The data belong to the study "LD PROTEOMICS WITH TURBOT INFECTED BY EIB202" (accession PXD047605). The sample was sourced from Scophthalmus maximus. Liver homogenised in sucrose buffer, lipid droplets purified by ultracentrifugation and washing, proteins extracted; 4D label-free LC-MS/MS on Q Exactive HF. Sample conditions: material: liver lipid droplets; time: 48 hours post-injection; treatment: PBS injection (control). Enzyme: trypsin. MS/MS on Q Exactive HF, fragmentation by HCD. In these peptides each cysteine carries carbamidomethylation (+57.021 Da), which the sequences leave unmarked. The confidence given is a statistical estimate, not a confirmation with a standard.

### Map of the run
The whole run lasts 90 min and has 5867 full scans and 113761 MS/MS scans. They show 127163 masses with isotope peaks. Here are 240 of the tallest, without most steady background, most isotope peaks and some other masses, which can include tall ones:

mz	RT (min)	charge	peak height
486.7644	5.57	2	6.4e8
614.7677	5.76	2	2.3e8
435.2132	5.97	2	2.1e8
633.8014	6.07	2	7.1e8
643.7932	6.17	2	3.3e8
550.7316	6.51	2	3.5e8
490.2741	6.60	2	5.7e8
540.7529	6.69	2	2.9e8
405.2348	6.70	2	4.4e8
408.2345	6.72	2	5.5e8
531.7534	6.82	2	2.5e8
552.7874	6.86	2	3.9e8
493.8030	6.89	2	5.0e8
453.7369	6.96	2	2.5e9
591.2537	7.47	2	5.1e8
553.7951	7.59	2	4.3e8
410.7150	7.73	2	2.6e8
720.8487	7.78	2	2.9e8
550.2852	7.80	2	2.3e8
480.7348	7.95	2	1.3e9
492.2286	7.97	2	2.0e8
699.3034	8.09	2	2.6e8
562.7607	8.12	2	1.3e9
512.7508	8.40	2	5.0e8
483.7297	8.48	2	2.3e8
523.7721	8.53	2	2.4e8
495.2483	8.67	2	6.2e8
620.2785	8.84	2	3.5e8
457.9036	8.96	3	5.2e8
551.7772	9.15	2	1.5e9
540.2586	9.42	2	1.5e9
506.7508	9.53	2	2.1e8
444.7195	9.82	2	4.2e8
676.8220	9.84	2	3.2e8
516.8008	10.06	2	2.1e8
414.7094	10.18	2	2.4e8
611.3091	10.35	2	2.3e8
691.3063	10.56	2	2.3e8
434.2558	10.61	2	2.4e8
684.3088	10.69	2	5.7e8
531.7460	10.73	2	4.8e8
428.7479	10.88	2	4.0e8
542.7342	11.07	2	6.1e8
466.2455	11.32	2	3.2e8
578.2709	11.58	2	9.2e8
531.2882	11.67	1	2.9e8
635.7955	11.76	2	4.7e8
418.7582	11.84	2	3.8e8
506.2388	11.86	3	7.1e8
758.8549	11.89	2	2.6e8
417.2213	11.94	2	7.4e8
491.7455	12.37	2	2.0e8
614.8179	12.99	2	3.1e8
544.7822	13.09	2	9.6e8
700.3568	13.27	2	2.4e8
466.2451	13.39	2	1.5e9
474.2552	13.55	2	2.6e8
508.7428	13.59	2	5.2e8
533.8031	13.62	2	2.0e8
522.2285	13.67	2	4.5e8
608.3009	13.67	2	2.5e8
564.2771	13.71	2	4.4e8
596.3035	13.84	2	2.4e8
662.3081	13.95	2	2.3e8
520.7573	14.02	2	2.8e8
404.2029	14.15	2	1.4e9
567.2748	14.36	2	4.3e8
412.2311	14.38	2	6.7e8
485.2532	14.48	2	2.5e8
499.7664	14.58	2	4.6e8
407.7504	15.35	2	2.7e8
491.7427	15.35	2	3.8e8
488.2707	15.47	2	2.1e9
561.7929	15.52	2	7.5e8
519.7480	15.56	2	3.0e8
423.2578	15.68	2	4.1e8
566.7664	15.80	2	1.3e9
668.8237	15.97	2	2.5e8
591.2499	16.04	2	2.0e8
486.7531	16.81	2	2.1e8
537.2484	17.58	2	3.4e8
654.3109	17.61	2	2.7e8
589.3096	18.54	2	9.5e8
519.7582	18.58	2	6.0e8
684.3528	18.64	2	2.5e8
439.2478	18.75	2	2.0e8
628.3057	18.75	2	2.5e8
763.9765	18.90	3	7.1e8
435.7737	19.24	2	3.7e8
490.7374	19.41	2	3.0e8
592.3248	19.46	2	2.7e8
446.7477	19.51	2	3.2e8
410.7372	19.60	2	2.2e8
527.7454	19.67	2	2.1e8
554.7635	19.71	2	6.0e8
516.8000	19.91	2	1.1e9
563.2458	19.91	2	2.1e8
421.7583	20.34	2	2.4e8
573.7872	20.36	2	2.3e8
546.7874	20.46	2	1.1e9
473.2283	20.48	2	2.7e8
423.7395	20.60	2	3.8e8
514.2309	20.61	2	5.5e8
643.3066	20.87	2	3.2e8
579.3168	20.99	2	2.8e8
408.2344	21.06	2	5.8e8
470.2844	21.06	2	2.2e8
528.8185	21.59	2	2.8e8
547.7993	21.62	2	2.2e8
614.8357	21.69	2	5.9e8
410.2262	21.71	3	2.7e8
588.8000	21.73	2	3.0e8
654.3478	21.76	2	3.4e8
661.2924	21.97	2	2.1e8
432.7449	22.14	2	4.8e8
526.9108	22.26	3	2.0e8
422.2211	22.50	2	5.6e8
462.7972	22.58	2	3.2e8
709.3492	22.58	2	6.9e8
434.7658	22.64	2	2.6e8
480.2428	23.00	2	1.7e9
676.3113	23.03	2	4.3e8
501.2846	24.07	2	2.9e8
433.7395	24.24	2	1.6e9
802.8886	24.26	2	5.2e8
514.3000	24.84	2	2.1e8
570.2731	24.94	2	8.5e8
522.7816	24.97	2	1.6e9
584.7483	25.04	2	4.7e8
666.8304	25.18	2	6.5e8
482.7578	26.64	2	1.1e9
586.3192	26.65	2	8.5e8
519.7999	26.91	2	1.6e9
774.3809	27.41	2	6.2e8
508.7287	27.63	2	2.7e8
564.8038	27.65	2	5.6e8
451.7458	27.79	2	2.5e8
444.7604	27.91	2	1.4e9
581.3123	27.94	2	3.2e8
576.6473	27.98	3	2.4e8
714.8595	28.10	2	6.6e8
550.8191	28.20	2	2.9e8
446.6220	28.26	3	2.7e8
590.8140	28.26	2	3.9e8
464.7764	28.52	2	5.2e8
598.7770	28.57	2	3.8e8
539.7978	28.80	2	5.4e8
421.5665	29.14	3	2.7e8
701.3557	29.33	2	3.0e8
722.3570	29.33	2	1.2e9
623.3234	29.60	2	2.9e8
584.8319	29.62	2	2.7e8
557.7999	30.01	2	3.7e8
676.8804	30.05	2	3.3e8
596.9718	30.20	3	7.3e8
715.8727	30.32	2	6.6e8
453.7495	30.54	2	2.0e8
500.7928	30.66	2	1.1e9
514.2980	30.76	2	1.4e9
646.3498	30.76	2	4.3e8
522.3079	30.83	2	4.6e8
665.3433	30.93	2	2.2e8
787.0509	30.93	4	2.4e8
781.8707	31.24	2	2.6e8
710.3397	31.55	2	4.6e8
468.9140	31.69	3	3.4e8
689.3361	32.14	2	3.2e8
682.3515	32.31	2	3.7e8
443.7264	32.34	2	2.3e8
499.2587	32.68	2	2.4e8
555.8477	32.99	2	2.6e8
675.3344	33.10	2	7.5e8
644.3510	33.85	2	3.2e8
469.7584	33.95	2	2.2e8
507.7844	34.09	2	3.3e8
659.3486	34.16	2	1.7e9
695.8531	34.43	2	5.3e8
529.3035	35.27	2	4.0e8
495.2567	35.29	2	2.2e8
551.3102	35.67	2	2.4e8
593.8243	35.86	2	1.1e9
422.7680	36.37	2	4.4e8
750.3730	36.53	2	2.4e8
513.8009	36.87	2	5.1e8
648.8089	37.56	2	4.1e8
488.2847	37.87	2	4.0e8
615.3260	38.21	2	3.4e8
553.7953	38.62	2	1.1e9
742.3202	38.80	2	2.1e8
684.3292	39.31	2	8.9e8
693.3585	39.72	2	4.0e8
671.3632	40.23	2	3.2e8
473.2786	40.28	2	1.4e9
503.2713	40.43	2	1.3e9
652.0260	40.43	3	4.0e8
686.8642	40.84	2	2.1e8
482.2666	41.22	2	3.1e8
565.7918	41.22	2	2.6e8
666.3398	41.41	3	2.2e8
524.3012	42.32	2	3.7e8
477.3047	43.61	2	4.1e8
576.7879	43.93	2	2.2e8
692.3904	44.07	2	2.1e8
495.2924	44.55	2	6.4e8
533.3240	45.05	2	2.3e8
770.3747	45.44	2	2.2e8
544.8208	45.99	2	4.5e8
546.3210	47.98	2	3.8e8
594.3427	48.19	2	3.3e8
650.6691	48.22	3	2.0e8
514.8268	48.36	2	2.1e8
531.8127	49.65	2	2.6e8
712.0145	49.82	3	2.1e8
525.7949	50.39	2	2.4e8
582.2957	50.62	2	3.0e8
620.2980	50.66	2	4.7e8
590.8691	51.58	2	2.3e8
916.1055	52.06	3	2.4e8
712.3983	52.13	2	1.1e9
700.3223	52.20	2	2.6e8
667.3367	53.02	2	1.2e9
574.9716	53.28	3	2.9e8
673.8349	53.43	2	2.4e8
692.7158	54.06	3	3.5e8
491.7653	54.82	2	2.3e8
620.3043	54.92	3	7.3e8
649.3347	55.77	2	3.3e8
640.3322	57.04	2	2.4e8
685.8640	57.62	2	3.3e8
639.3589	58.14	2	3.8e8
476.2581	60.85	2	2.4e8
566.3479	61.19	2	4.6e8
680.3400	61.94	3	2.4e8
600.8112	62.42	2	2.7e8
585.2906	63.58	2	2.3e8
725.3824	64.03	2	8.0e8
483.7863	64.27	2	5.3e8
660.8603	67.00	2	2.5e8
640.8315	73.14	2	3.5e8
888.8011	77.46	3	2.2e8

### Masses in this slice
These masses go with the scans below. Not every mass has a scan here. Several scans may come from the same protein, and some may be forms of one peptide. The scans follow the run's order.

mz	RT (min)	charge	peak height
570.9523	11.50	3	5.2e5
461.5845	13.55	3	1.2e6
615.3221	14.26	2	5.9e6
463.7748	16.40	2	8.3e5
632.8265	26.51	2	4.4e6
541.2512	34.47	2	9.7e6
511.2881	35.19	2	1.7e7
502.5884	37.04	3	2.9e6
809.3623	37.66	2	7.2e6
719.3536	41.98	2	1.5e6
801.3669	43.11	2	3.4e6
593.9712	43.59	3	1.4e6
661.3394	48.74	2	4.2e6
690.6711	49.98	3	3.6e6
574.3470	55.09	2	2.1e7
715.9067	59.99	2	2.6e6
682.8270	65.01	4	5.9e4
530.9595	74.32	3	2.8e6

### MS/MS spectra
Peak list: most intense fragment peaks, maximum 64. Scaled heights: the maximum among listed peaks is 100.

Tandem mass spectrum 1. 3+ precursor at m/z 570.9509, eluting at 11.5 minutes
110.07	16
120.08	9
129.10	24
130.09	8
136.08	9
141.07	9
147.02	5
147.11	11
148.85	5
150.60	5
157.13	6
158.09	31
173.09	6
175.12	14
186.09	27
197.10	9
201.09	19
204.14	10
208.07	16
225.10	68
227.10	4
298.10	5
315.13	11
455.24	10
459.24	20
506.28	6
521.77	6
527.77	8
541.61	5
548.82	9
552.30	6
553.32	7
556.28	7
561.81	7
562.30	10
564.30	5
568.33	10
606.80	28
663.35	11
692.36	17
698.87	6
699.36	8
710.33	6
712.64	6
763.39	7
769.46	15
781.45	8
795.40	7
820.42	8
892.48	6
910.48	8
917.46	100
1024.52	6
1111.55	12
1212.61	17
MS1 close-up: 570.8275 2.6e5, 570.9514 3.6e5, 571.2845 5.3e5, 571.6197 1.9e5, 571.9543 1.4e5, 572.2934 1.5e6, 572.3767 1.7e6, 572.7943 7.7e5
Hits:
1. NAEAITSNENVINHGK (99%)
Protein: Hemoglobin beta-2 subunit (SMAX5B_020829, A0A2U9CXA9) (or a close relative)
Explained peaks: 110.07 immonium H | 129.10 y1-H2O | 130.09 y1-NH3 | 147.11 y1 | 158.09 a2 | 186.09 b2 | 204.14 y2 | 298.10 b3-NH3 | 315.13 b3 | 455.24 y4 | 556.28 y10(2+) | 568.33 y5 | 606.80 y11(2+) | 663.35 y12(2+) | 698.87 y13(2+) | 763.39 y14(2+) | 781.45 y7 | 892.48 y8-H2O | 910.48 y8 | 1024.52 y9 | 1111.55 y10 | 1212.61 y11

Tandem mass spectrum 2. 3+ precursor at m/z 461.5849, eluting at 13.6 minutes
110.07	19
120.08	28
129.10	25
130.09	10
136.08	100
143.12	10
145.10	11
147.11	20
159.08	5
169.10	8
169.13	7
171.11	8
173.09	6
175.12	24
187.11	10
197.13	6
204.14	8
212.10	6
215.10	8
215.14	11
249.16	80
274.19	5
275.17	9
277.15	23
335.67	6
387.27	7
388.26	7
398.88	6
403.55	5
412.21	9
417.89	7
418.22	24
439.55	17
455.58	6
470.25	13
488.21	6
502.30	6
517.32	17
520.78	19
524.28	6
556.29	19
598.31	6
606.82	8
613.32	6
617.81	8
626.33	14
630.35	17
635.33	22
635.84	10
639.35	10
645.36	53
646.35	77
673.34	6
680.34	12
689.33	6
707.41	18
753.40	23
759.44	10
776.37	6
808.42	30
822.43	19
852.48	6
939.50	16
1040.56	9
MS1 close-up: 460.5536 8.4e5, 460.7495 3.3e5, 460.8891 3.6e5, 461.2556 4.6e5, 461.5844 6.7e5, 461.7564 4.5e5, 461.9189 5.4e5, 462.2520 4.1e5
Hits:
1. LGTATSVNHDLVR (99%)
Protein: Ig-like domain-containing protein (LOC118295285, A0A8D3CQ31)
Explained peaks: 110.07 immonium H | 143.12 a2 | 171.11 b2 | 175.12 y1 | 274.19 y2 | 387.27 y3 | 418.22 y7-NH3(2+) | 455.58 precursor-H2O(3+) | 470.25 y8(2+) | 502.30 y4 | 520.78 y9(2+) | 556.29 y10(2+) | 598.31 y11-NH3(2+) | 606.82 y11(2+) | 626.33 y12-H2O(2+) | 630.35 b7 | 635.33 y12(2+) | 639.35 y5 | 753.40 y6 | 852.48 y7 | 939.50 y8 | 1040.56 y9

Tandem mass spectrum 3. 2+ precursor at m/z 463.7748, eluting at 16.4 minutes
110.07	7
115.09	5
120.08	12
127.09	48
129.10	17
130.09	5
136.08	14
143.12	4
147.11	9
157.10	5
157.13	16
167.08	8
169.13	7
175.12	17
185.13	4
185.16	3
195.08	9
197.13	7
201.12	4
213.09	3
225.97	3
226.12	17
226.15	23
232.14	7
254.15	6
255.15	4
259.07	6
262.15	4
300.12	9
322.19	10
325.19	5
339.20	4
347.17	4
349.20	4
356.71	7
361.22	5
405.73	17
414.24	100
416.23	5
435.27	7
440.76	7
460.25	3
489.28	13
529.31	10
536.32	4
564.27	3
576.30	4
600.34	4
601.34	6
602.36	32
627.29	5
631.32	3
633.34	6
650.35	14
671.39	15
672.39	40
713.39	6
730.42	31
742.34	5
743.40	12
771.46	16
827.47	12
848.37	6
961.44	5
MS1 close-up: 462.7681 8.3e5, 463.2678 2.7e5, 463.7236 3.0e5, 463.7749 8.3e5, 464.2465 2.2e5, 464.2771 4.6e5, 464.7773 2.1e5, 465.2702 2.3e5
Hits:
1. VPQLQVSR (99%)
Protein: Ig-like domain-containing protein (LOC118295285, A0A8D3CQ31)
Explained peaks: 169.13 a2 | 175.12 y1 | 197.13 b2 | 262.15 y2 | 325.19 b3 | 339.20 int(PQL) | 356.71 y6-H2O(2+) | 361.22 y3 | 405.73 y7-NH3(2+) | 414.24 y7(2+) | 489.28 y4 | 602.36 y5 | 713.39 y6-NH3 | 730.42 y6 | 827.47 y7

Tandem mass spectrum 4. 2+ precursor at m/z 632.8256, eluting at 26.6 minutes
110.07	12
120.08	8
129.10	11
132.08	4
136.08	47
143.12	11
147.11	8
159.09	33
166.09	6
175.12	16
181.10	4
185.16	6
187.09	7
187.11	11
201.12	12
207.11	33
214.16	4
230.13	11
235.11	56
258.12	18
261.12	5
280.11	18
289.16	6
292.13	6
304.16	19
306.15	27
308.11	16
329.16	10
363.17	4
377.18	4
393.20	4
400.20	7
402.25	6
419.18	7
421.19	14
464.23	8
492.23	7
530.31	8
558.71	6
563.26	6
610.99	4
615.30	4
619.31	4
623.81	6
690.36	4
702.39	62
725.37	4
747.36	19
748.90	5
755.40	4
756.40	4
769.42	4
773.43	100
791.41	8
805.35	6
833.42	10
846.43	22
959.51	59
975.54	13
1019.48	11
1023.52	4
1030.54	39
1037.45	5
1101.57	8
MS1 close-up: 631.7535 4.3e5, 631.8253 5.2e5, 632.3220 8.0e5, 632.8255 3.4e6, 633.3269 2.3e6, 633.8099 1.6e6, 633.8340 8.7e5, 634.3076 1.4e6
Hits:
1. YAAWAATQINR (99%)
Protein: ER membrane protein complex subunit 2 (F2P81_001589, A0A6A4TN88)
Explained peaks: 136.08 immonium Y | 159.09 immonium W | 175.12 y1 | 207.11 a2 | 230.13 int(AW-CO) | 235.11 b2 | 258.12 int(AW) | 289.16 y2 | 306.15 b3 | 329.16 int(AAW) | 400.20 int(AAWA) | 402.25 y3 | 464.23 a4 | 492.23 b4 | 530.31 y4 | 563.26 b5 | 702.39 y6 | 756.40 y7-NH3 | 773.43 y7 | 959.51 y8 | 1030.54 y9 | 1101.57 y10
Likely co-fragmented peptide: CFIVGADNVGSK [z=2] - 147.11 y1 | 308.11 b2 | 421.19 b3 | 619.31 y6 | 747.36 y8 | 846.43 y9

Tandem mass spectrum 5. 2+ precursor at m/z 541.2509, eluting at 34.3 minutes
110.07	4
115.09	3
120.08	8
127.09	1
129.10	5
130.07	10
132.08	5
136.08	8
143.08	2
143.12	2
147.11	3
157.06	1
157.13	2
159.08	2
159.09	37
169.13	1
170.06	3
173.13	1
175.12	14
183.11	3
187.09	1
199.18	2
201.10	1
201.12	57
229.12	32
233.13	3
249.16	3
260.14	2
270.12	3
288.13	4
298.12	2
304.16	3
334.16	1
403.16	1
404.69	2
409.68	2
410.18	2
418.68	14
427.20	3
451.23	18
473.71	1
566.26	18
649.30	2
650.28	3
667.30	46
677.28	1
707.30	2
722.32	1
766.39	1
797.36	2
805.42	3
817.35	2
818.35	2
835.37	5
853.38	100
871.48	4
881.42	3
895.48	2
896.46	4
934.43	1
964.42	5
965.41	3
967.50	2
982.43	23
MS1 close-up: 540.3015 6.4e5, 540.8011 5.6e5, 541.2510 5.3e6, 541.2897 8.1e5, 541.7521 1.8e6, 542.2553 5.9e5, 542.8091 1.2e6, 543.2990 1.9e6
Hits:
1. VEWTDFER (99%)
Protein: Hemoglobin beta-2 subunit (SMAX5B_020829, A0A2U9CXA9) (or a close relative)
Explained peaks: 120.08 immonium F | 159.09 immonium W | 175.12 y1 | 201.12 a2 | 229.12 b2 | 260.14 int(WT-CO) | 270.12 int(WT-H2O) | 288.13 int(WT) | 304.16 y2 | 334.16 y5(2+) | 403.16 int(WTD) | 418.68 y6-NH3(2+) | 427.20 y6(2+) | 451.23 y3 | 566.26 y4 | 649.30 y5-H2O | 650.28 y5-NH3 | 667.30 y5 | 835.37 y6-H2O | 853.38 y6 | 964.42 y7-H2O | 965.41 y7-NH3 | 982.43 y7

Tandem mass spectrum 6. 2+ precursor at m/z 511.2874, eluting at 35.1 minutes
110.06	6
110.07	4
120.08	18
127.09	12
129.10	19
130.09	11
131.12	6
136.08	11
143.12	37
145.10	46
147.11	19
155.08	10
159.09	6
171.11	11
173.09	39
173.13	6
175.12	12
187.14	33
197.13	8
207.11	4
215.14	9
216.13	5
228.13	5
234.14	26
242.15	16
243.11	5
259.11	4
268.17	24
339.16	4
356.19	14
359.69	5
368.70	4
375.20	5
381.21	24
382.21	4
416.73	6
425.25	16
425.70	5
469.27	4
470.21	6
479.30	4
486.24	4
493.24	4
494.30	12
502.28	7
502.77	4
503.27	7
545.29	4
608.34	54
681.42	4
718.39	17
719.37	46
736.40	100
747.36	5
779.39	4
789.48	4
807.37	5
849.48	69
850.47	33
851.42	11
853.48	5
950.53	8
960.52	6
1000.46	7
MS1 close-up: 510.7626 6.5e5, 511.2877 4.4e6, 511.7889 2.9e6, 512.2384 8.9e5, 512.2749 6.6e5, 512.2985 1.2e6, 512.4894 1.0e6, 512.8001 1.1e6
Hits:
1. ATIQNLFSK (99%)
Protein: Hemoglobin beta-2 subunit (SMAX5B_020829, A0A2U9CXA9) (or a close relative)
Explained peaks: 120.08 immonium F | 129.10 y1-H2O | 130.09 y1-NH3 | 145.10 a2 | 147.11 y1 | 155.08 b2-H2O | 173.09 b2 | 187.14 int(TI-CO) | 197.13 int(TI-H2O) | 215.14 int(TI) | 216.13 y2-H2O | 228.13 int(NL) | 234.14 y2 | 242.15 int(IQ) | 243.11 int(QN) | 268.17 b3-H2O | 356.19 int(IQN) | 359.69 y6-H2O(2+) | 368.70 y6(2+) | 375.20 int(NLF) | 381.21 y3 | 416.73 y7-NH3(2+) | 425.25 y7(2+) | 494.30 y4 | 502.28 precursor-H2O(2+) | 502.77 precursor-NH3(2+) | 608.34 y5 | 718.39 y6-H2O | 719.37 y6-NH3 | 736.40 y6 | 849.48 y7 | 950.53 y8

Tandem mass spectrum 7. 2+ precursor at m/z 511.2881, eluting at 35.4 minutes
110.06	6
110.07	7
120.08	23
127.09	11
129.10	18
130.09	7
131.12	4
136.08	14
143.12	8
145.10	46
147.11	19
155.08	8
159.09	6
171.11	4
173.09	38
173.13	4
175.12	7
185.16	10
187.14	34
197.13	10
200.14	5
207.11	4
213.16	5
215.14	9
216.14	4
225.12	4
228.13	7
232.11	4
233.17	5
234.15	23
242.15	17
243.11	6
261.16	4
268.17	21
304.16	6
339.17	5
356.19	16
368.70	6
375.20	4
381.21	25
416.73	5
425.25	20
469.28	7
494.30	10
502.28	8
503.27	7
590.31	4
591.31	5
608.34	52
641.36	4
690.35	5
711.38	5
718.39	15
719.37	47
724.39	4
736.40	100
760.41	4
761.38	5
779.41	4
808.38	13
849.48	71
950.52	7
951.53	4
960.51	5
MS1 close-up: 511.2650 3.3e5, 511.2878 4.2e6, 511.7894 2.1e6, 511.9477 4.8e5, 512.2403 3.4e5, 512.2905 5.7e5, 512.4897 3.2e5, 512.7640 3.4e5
The same precursor as scan 6 and at about the same time. Shared peaks include that scan's y2, y3, y4, y5, y6, y6(2+), y7 and y7(2+).
Hits:
1. ATIQNLFSK (99%)
Protein: Hemoglobin beta-2 subunit (SMAX5B_020829, A0A2U9CXA9) (or a close relative)
Explained peaks: 120.08 immonium F | 129.10 y1-H2O | 130.09 y1-NH3 | 145.10 a2 | 147.11 y1 | 155.08 b2-H2O | 173.09 b2 | 187.14 int(TI-CO) | 197.13 int(TI-H2O) | 200.14 int(NL-CO) | 215.14 int(TI) | 216.14 y2-H2O | 228.13 int(NL) | 233.17 int(LF-CO) | 234.15 y2 | 242.15 int(IQ) | 243.11 int(QN) | 261.16 int(LF) | 268.17 b3-H2O | 356.19 int(IQN) | 368.70 y6(2+) | 375.20 int(NLF) | 381.21 y3 | 416.73 y7-NH3(2+) | 425.25 y7(2+) | 469.28 int(IQNL) | 494.30 y4 | 502.28 precursor-H2O(2+) | 591.31 y5-NH3 | 608.34 y5 | 641.36 b6 | 718.39 y6-H2O | 719.37 y6-NH3 | 736.40 y6 | 849.48 y7

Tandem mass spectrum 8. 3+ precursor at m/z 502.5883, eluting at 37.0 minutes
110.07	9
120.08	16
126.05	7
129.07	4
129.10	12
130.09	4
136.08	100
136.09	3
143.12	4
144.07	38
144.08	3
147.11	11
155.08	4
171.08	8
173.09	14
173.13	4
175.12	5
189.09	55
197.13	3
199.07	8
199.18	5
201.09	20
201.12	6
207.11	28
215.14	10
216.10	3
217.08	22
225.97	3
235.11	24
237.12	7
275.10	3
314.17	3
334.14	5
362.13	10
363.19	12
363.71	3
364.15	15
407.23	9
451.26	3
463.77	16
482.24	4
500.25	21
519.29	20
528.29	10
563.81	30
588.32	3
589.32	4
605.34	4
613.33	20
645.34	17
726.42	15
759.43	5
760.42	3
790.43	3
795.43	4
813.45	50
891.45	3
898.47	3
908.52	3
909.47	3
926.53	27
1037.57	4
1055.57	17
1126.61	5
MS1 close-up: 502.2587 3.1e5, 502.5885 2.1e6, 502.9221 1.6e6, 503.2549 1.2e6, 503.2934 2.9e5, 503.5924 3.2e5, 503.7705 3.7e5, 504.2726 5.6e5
Hits:
1. DTYAELSLLHSEK (99%)
Protein: a variant or close relative of Hemoglobin beta-2 subunit (SMAX5B_020829, A0A2U9CXA9)
Explained peaks: 110.07 immonium H | 129.10 y1-H2O | 130.09 y1-NH3 | 136.08 immonium Y | 147.11 y1 | 173.09 y3-H2O(2+) | 173.13 int(LS-CO) | 189.09 a2 | 199.07 b2-H2O | 201.09 int(AE) | 201.12 int(LS) | 207.11 int(YA-CO) | 217.08 b2 | 235.11 int(YA) | 314.17 int(AEL) | 362.13 b3-H2O | 363.19 y3 | 363.71 y6(2+) | 364.15 int(YAE) | 407.23 y7(2+) | 451.26 int(SLLH) | 463.77 y8(2+) | 482.24 y4-H2O | 500.25 y4 | 519.29 y9-H2O(2+) | 528.29 y9(2+) | 563.81 y10(2+) | 613.33 y5 | 645.34 y11(2+) | 726.42 y6 | 795.43 y7-H2O | 813.45 y7 | 908.52 y8-H2O | 926.53 y8 | 1037.57 y9-H2O | 1055.57 y9 | 1126.61 y10

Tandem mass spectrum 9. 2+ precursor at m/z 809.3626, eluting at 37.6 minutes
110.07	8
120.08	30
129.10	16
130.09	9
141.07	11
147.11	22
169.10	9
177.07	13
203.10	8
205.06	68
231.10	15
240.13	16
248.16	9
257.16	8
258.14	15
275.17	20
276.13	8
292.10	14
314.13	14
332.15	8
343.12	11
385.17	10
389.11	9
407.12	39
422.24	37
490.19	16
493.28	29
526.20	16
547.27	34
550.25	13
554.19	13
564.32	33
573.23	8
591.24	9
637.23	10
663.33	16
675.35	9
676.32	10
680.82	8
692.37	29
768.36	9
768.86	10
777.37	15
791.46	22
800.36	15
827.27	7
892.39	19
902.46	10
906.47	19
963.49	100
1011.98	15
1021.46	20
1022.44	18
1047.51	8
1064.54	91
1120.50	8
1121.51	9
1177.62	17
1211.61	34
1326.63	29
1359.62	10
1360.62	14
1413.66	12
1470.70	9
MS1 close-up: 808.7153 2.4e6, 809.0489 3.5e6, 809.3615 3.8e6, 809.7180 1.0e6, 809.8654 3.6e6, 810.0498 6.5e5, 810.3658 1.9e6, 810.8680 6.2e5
Hits:
1. M[Oxidation]GSDFTGDVQAAFQK (99%)
Protein: a variant or close relative of Hemoglobin beta-2 subunit (SMAX5B_020829, A0A2U9CXA9)
Explained peaks: 120.08 immonium F | 129.10 y1-H2O | 130.09 y1-NH3 | 141.07 b2-CH4SO | 147.11 y1 | 177.07 a2 | 205.06 b2 | 257.16 y2-H2O | 258.14 y2-NH3 | 275.17 y2 | 276.13 int(FQ) | 292.10 b3 | 343.12 b4-CH4SO | 389.11 b4-H2O | 407.12 b4 | 422.24 y3 | 490.19 b5-CH4SO | 493.28 y4 | 526.20 a5 | 554.19 b5 | 564.32 y5 | 591.24 b6-CH4SO | 637.23 b6-H2O | 675.35 y6-NH3 | 692.37 y6 | 777.37 precursor-CH4SO(2+) | 800.36 precursor-H2O(2+) | 906.47 y8 | 963.49 y9 | 1047.51 y10-NH3 | 1064.54 y10 | 1211.61 y11 | 1326.63 y12 | 1413.66 y13
Likely co-fragmented peptide: TETAPPPEELPAAVESEEPSDTK [z=3] - 231.10 b2 | 248.16 y2 | 547.27 y5 | 892.39 y8 | 1120.50 y10 | 1359.62 y13

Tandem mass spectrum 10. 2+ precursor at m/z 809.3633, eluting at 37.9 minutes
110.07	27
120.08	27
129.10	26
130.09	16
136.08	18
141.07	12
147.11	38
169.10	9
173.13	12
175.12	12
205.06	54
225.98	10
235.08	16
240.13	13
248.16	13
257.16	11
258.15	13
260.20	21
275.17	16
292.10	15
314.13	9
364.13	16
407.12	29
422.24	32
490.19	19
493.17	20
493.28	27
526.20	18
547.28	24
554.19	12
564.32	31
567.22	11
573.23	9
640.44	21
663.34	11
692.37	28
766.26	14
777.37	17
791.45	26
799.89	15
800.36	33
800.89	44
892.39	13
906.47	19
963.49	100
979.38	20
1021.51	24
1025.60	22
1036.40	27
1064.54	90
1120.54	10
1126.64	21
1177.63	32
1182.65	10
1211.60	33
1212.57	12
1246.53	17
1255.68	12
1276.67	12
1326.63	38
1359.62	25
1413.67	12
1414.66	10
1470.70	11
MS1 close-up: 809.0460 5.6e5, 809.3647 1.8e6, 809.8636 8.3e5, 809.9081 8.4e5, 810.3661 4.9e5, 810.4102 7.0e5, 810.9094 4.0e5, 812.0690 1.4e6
Same precursor as scan 9 and at about the same time. The peaks in common include scan 9's y5, y6, y8, y9, y10, y11, y12 and y13.
Hits:
1. M[Oxidation]GSDFTGDVQAAFQK (99%)
Protein: a variant or close relative of Hemoglobin beta-2 subunit (SMAX5B_020829, A0A2U9CXA9)
Explained peaks: 120.08 immonium F | 129.10 y1-H2O | 130.09 y1-NH3 | 141.07 b2-CH4SO | 147.11 y1 | 205.06 b2 | 257.16 y2-H2O | 258.15 y2-NH3 | 275.17 y2 | 292.10 b3 | 407.12 b4 | 422.24 y3 | 490.19 b5-CH4SO | 493.28 y4 | 526.20 a5 | 554.19 b5 | 564.32 y5 | 692.37 y6 | 777.37 precursor-CH4SO(2+) | 791.45 y7 | 800.36 precursor-H2O(2+) | 906.47 y8 | 963.49 y9 | 1036.40 b10-H2O | 1064.54 y10 | 1211.60 y11 | 1326.63 y12 | 1413.67 y13 | 1470.70 y14

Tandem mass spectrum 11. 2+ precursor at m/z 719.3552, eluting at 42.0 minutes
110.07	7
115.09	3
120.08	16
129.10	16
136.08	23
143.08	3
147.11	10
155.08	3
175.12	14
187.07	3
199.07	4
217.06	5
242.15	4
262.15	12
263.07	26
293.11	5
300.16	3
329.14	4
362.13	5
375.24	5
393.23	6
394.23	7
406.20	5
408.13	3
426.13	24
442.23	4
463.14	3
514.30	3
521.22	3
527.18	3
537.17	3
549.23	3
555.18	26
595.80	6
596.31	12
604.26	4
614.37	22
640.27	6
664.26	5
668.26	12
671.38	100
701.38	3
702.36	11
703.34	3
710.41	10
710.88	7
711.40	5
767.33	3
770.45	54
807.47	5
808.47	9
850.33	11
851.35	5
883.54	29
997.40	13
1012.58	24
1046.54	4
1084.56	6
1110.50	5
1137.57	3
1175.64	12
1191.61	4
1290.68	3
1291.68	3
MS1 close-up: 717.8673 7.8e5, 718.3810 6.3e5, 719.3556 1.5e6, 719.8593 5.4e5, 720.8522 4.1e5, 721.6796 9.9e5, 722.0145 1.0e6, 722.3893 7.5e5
Hits:
1. M[Oxidation]DYELVGPAALSR (99%)
Protein: Hemoglobin beta-2 subunit (SMAX5B_020829, A0A2U9CXA9) (or a close relative)
Explained peaks: 115.09 int(AA-CO) | 136.08 immonium Y | 143.08 int(AA) | 155.08 int(GP) | 175.12 y1 | 199.07 b2-CH4SO | 262.15 y2 | 263.07 b2 | 293.11 int(YE) | 362.13 b3-CH4SO | 375.24 y3 | 406.20 int(YEL) | 426.13 b3 | 521.22 int(DYEL) | 527.18 a4 | 537.17 b4-H2O | 555.18 b4 | 604.26 b5-CH4SO | 614.37 y6 | 640.27 a5 | 668.26 b5 | 671.38 y7 | 767.33 b6 | 770.45 y8 | 883.54 y9 | 1012.58 y10 | 1175.64 y11 | 1290.68 y12 | 1291.68 y12 M+1

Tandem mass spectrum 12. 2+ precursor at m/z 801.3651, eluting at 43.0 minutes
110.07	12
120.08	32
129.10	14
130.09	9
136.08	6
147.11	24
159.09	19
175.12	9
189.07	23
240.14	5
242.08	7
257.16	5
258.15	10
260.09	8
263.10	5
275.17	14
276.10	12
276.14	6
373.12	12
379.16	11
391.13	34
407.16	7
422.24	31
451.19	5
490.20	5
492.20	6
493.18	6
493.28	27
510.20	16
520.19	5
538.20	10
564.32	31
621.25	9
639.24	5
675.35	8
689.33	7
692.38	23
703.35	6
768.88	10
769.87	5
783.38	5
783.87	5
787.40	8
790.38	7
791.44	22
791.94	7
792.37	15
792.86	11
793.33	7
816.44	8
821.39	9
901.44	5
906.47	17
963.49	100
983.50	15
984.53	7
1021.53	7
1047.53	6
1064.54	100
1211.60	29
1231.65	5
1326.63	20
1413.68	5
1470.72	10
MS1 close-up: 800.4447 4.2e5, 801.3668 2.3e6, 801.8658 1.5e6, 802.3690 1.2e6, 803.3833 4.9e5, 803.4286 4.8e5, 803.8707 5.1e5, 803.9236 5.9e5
Compared with scan 9, this peptide measures about 16.00 Da lighter. Shared peaks include that scan's y5, y6, y8, y9, y10, y11, y12 and y13. Shifted by that mass: scan 9's b2 to 189.07, b3 to 276.10, b4 to 391.13, b5 to 538.20.
Hits:
1. MGSDFTGDVQAAFQK (99%)
Protein: a variant or close relative of Hemoglobin beta-2 subunit (SMAX5B_020829, A0A2U9CXA9)
Explained peaks: 120.08 immonium F | 129.10 y1-H2O | 130.09 y1-NH3 | 147.11 y1 | 189.07 b2 | 257.16 y2-H2O | 258.15 y2-NH3 | 263.10 int(DF) | 275.17 y2 | 276.10 b3 | 373.12 b4-H2O | 391.13 b4 | 422.24 y3 | 493.28 y4 | 510.20 a5 | 520.19 b5-H2O | 538.20 b5 | 564.32 y5 | 621.25 b6-H2O | 639.24 b6 | 675.35 y6-NH3 | 692.38 y6 | 791.44 y7 | 792.37 precursor-H2O(2+) | 792.86 precursor-NH3(2+) | 906.47 y8 | 963.49 y9 | 1064.54 y10 | 1211.60 y11 | 1326.63 y12 | 1413.68 y13

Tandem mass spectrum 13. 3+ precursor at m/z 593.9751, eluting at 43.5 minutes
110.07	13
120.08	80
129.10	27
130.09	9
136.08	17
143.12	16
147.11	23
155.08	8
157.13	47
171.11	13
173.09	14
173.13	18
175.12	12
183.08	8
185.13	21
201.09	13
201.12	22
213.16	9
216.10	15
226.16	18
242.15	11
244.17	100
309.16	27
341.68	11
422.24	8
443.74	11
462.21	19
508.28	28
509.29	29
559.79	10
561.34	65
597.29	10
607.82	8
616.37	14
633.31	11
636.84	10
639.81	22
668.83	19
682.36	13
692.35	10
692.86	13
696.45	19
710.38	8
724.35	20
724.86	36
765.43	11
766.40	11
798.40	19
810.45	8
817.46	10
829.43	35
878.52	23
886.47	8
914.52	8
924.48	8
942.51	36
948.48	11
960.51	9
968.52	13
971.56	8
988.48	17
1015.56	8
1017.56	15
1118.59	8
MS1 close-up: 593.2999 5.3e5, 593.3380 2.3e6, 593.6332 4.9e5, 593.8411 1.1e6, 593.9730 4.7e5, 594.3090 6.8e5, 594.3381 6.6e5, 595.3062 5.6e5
Hits:
1. ALFGLYM[Oxidation]SASHIAASPK (90%)
Protein: ER membrane protein complex subunit 2 (F2P81_001589, A0A6A4TN88)
Explained peaks: 110.07 immonium H | 120.08 immonium F | 129.10 y1-H2O | 130.09 y1-NH3 | 136.08 immonium Y | 147.11 y1 | 157.13 a2 | 185.13 b2 | 226.16 y2-H2O | 244.17 y2 | 607.82 y12-CH4SO(2+) | 639.81 y12(2+) | 724.86 y14(2+) | 766.40 y15-CH4SO(2+) | 798.40 y15(2+) | 810.45 y8 | 968.52 y10

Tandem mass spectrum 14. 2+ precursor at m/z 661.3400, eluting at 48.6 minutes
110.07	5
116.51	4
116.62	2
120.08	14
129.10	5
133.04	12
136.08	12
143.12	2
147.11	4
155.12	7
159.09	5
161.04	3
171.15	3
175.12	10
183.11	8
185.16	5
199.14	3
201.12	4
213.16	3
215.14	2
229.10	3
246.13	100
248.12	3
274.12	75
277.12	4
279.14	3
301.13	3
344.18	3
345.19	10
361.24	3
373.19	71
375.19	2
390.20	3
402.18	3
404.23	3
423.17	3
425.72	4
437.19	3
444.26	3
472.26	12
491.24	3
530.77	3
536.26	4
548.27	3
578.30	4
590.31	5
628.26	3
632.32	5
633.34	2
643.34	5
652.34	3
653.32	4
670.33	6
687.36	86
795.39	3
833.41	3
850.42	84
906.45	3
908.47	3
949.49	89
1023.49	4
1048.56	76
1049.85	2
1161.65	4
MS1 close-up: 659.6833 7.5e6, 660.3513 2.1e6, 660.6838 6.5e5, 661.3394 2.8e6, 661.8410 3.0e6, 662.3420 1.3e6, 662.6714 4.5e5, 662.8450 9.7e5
Hits:
1. CLVVYPWTQR (99%)
Protein: Hemoglobin beta-2 subunit (SMAX5B_020829, A0A2U9CXA9) (or a close relative)
Explained peaks: 133.04 a1 | 136.08 immonium Y | 159.09 immonium W | 171.15 int(VV-CO) | 175.12 y1 | 185.16 int(LV-CO) | 199.14 int(VV) | 213.16 int(LV) | 246.13 a2 | 274.12 b2 | 344.18 y5(2+) | 345.19 a3 | 373.19 b3 | 404.23 y3 | 425.72 y6(2+) | 444.26 a4 | 472.26 b4 | 590.31 y4 | 652.34 precursor-H2O(2+) | 670.33 y5-NH3 | 687.36 y5 | 850.42 y6 | 949.49 y7 | 1048.56 y8 | 1161.65 y9

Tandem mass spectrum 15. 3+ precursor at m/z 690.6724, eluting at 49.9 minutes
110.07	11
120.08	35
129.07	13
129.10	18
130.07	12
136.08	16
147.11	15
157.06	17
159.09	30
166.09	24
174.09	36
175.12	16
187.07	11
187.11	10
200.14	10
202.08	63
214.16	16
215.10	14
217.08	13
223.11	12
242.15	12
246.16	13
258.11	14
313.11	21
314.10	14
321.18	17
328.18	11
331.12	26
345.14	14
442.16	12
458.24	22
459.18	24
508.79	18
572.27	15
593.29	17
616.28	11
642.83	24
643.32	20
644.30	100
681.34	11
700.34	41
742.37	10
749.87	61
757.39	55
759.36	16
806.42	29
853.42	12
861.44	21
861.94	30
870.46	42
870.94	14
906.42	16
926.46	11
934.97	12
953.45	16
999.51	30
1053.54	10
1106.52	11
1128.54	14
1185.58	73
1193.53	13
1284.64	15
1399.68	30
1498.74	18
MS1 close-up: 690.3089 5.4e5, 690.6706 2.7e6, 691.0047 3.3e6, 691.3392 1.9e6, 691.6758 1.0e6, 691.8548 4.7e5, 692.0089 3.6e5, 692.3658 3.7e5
Hits:
1. NSEQIVDVGEELIGEHSSK (99%)
Protein: ER membrane protein complex subunit 2 (F2P81_001589, A0A6A4TN88)
Explained peaks: 110.07 immonium H | 129.10 y1-H2O | 147.11 y1 | 174.09 a2 | 187.07 int(GE) | 187.11 int(VD-CO) | 202.08 b2 | 214.16 int(QI-CO) | 215.10 int(VD) | 217.08 int(SE) | 242.15 int(QI) | 258.11 int(EQ) | 313.11 b3-H2O | 314.10 b3-NH3 | 321.18 y3 | 331.12 b3 | 345.14 int(SEQ) | 442.16 b4-NH3 | 458.24 y4 | 459.18 b4 | 572.27 b5 | 593.29 y11(2+) | 642.83 y12(2+) | 644.30 y6 | 700.34 y13(2+) | 749.87 y14(2+) | 757.39 y7 | 806.42 y15(2+) | 861.44 y16-H2O(2+) | 861.94 y16-NH3(2+) | 870.46 y8 | 926.46 y17-NH3(2+) | 934.97 y17(2+) | 953.45 b18-H2O(2+) | 999.51 y9 | 1128.54 y10 | 1185.58 y11 | 1284.64 y12 | 1399.68 y13 | 1498.74 y14

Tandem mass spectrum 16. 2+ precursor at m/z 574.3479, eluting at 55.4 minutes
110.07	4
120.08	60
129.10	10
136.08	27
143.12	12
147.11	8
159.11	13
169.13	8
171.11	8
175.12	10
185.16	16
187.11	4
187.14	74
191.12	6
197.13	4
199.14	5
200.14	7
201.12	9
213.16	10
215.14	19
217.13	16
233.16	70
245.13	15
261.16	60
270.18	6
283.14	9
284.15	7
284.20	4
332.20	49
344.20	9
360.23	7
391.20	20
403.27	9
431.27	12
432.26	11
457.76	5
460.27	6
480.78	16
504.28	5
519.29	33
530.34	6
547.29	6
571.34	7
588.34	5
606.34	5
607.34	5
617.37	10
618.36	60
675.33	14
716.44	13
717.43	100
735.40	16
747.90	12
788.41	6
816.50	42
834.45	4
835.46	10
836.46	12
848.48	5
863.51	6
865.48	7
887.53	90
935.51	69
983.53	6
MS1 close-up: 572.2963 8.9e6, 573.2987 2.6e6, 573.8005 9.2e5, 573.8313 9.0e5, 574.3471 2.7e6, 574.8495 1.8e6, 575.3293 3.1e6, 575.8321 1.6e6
Hits:
1. FLAVVVSSLGR (99%)
Protein: Hemoglobin beta-2 subunit (SMAX5B_020829, A0A2U9CXA9) (or a close relative)
Explained peaks: 120.08 immonium F | 143.12 int(AV-CO) | 159.11 int(VS-CO) | 171.11 int(AV) | 175.12 y1 | 187.11 int(VS) | 199.14 int(VV) | 201.12 int(SL) | 233.16 a2 | 261.16 b2 | 270.18 int(AVV) | 284.20 int(LAV) | 332.20 b3 | 403.27 a4 | 431.27 b4 | 432.26 y4 | 519.29 y5 | 530.34 b5 | 618.36 y6 | 716.44 b7 | 717.43 y7 | 816.50 y8 | 887.53 y9
Likely co-fragmented peptide: TISLFQAIEK [z=2] - 147.11 y1 | 215.14 b2 | 460.27 y4 | 588.34 y5 | 735.40 y6 | 848.48 y7 | 935.51 y8

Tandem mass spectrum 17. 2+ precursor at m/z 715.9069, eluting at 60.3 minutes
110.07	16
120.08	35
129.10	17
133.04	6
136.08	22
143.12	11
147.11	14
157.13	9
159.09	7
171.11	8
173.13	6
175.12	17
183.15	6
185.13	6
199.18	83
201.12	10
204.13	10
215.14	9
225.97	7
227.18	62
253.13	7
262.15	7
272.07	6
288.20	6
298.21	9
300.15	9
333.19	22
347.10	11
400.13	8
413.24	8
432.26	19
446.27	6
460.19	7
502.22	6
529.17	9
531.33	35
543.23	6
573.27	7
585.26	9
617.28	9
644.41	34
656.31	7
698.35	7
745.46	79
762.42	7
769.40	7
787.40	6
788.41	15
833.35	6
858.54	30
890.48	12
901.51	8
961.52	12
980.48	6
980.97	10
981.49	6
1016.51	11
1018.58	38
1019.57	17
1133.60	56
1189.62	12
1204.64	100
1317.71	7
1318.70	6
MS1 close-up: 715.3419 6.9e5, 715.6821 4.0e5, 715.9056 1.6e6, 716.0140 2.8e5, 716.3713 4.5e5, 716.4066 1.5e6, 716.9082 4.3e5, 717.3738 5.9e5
Hits:
1. LLADCLTIVVASR (99%)
Protein: Hemoglobin beta-2 subunit (SMAX5B_020829, A0A2U9CXA9) (or a close relative)
Explained peaks: 133.04 immonium C(cam) | 143.12 int(VA-CO) | 157.13 int(LA-CO) | 171.11 int(VA) | 175.12 y1 | 185.13 int(LA) | 199.18 a2 | 215.14 int(LT) | 227.18 b2 | 262.15 y2 | 298.21 b3 | 300.15 int(LAD) | 333.19 y3 | 347.10 int(ADC) | 413.24 b4 | 432.26 y4 | 460.19 int(LADC) | 531.33 y5 | 573.27 b5 | 644.41 y6 | 745.46 y7 | 769.40 b7-H2O | 787.40 b7 | 858.54 y8 | 1018.58 y9 | 1133.60 y10 | 1204.64 y11 | 1317.71 y12

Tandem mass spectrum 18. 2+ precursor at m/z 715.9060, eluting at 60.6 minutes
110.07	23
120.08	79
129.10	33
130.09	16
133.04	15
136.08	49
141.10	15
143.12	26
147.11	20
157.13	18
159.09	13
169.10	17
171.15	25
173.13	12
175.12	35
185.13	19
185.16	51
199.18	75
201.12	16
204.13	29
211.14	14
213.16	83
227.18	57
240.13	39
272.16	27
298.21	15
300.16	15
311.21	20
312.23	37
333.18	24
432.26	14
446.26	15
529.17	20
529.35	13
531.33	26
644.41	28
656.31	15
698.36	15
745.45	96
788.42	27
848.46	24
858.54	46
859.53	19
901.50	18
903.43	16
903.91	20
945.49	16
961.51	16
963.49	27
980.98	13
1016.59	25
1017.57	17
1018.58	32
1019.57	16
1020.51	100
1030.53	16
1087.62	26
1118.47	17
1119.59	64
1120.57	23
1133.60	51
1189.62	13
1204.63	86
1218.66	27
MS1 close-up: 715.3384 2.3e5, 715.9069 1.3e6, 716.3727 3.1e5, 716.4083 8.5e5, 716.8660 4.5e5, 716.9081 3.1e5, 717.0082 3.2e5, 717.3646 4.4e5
Same precursor as scan 17 and at about the same time. Recurring here: that scan's y4, y5, y6, y7, y8, y9, y10 and y11.
Hits:
1. LLADCLTIVVASR (99%)
Protein: Hemoglobin beta-2 subunit (SMAX5B_020829, A0A2U9CXA9) (or a close relative)
Explained peaks: 133.04 immonium C(cam) | 175.12 y1 | 199.18 a2 | 227.18 b2 | 298.21 b3 | 300.16 int(LAD) | 312.23 int(IVV) | 333.18 y3 | 432.26 y4 | 531.33 y5 | 644.41 y6 | 745.45 y7 | 858.54 y8 | 1018.58 y9 | 1133.60 y10 | 1204.63 y11

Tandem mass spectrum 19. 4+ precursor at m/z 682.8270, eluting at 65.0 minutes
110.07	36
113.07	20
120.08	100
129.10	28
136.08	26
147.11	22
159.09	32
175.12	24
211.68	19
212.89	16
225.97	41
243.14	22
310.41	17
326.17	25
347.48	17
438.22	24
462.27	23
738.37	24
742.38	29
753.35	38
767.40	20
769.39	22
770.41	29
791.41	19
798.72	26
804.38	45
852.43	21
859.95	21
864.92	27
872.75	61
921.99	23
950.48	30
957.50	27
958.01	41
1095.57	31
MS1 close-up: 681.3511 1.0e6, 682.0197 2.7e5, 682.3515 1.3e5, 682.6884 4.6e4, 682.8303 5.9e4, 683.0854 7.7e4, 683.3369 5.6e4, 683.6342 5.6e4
Hits: no confident match

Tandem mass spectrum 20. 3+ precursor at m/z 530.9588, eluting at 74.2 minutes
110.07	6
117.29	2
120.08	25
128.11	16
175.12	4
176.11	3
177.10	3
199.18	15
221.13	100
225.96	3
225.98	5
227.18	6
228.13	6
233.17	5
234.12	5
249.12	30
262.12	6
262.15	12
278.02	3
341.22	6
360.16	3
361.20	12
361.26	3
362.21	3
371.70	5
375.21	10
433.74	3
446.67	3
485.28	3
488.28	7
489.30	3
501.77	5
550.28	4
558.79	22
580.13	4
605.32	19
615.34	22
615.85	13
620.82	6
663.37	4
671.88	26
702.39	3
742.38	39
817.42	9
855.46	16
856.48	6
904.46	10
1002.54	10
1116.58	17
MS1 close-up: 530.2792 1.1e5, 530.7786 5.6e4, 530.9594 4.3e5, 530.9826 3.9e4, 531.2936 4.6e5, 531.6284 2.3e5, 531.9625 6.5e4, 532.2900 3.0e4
Hits: unassigned

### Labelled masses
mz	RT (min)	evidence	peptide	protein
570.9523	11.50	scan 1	NAEAITSNENVINHGK	Hemoglobin beta-2 subunit (A0A2U9CXA9) (or a close relative)
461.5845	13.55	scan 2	LGTATSVNHDLVR	Ig-like domain-containing protein (A0A8D3CQ31)
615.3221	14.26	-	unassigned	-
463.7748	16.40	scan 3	VPQLQVSR	Ig-like domain-containing protein (A0A8D3CQ31)
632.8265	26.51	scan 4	YAAWAATQINR	ER membrane protein complex subunit 2 (A0A6A4TN88)
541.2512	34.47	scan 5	VEWTDFER	Hemoglobin beta-2 subunit (A0A2U9CXA9) (or a close relative)
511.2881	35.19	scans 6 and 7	ATIQNLFSK	Hemoglobin beta-2 subunit (A0A2U9CXA9) (or a close relative)
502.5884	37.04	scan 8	DTYAELSLLHSEK	a variant or close relative of Hemoglobin beta-2 subunit (A0A2U9CXA9)
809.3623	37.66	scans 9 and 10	M[Oxidation]GSDFTGDVQAAFQK	a variant or close relative of Hemoglobin beta-2 subunit (A0A2U9CXA9)
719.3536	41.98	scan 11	M[Oxidation]DYELVGPAALSR	Hemoglobin beta-2 subunit (A0A2U9CXA9) (or a close relative)
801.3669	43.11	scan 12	MGSDFTGDVQAAFQK	a variant or close relative of Hemoglobin beta-2 subunit (A0A2U9CXA9)
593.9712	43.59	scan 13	ALFGLYM[Oxidation]SASHIAASPK	ER membrane protein complex subunit 2 (A0A6A4TN88)
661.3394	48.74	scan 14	CLVVYPWTQR	Hemoglobin beta-2 subunit (A0A2U9CXA9) (or a close relative)
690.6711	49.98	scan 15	NSEQIVDVGEELIGEHSSK	ER membrane protein complex subunit 2 (A0A6A4TN88)
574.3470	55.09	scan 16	FLAVVVSSLGR	Hemoglobin beta-2 subunit (A0A2U9CXA9) (or a close relative)
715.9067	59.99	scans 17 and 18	LLADCLTIVVASR	Hemoglobin beta-2 subunit (A0A2U9CXA9) (or a close relative)
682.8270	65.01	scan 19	unassigned	-
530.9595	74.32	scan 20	unassigned	-

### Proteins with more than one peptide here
- Scans 1, 5, 6, 7, 8, 9, 10, 11, 12, 14, 16, 17 and 18: 9 peptides of Hemoglobin beta-2 subunit (SMAX5B_020829, A0A2U9CXA9) or of its close relatives.
- Scans 2 and 3: 2 peptides of Ig-like domain-containing protein (LOC118295285, A0A8D3CQ31). These scans cover residues 259-271 and 283-290 of its 428 residues.
- Scans 4, 13 and 15: 3 peptides of ER membrane protein complex subunit 2 (F2P81_001589, A0A6A4TN88). These scans cover residues 29-47, 208-224 and 236-246 of its 394 residues.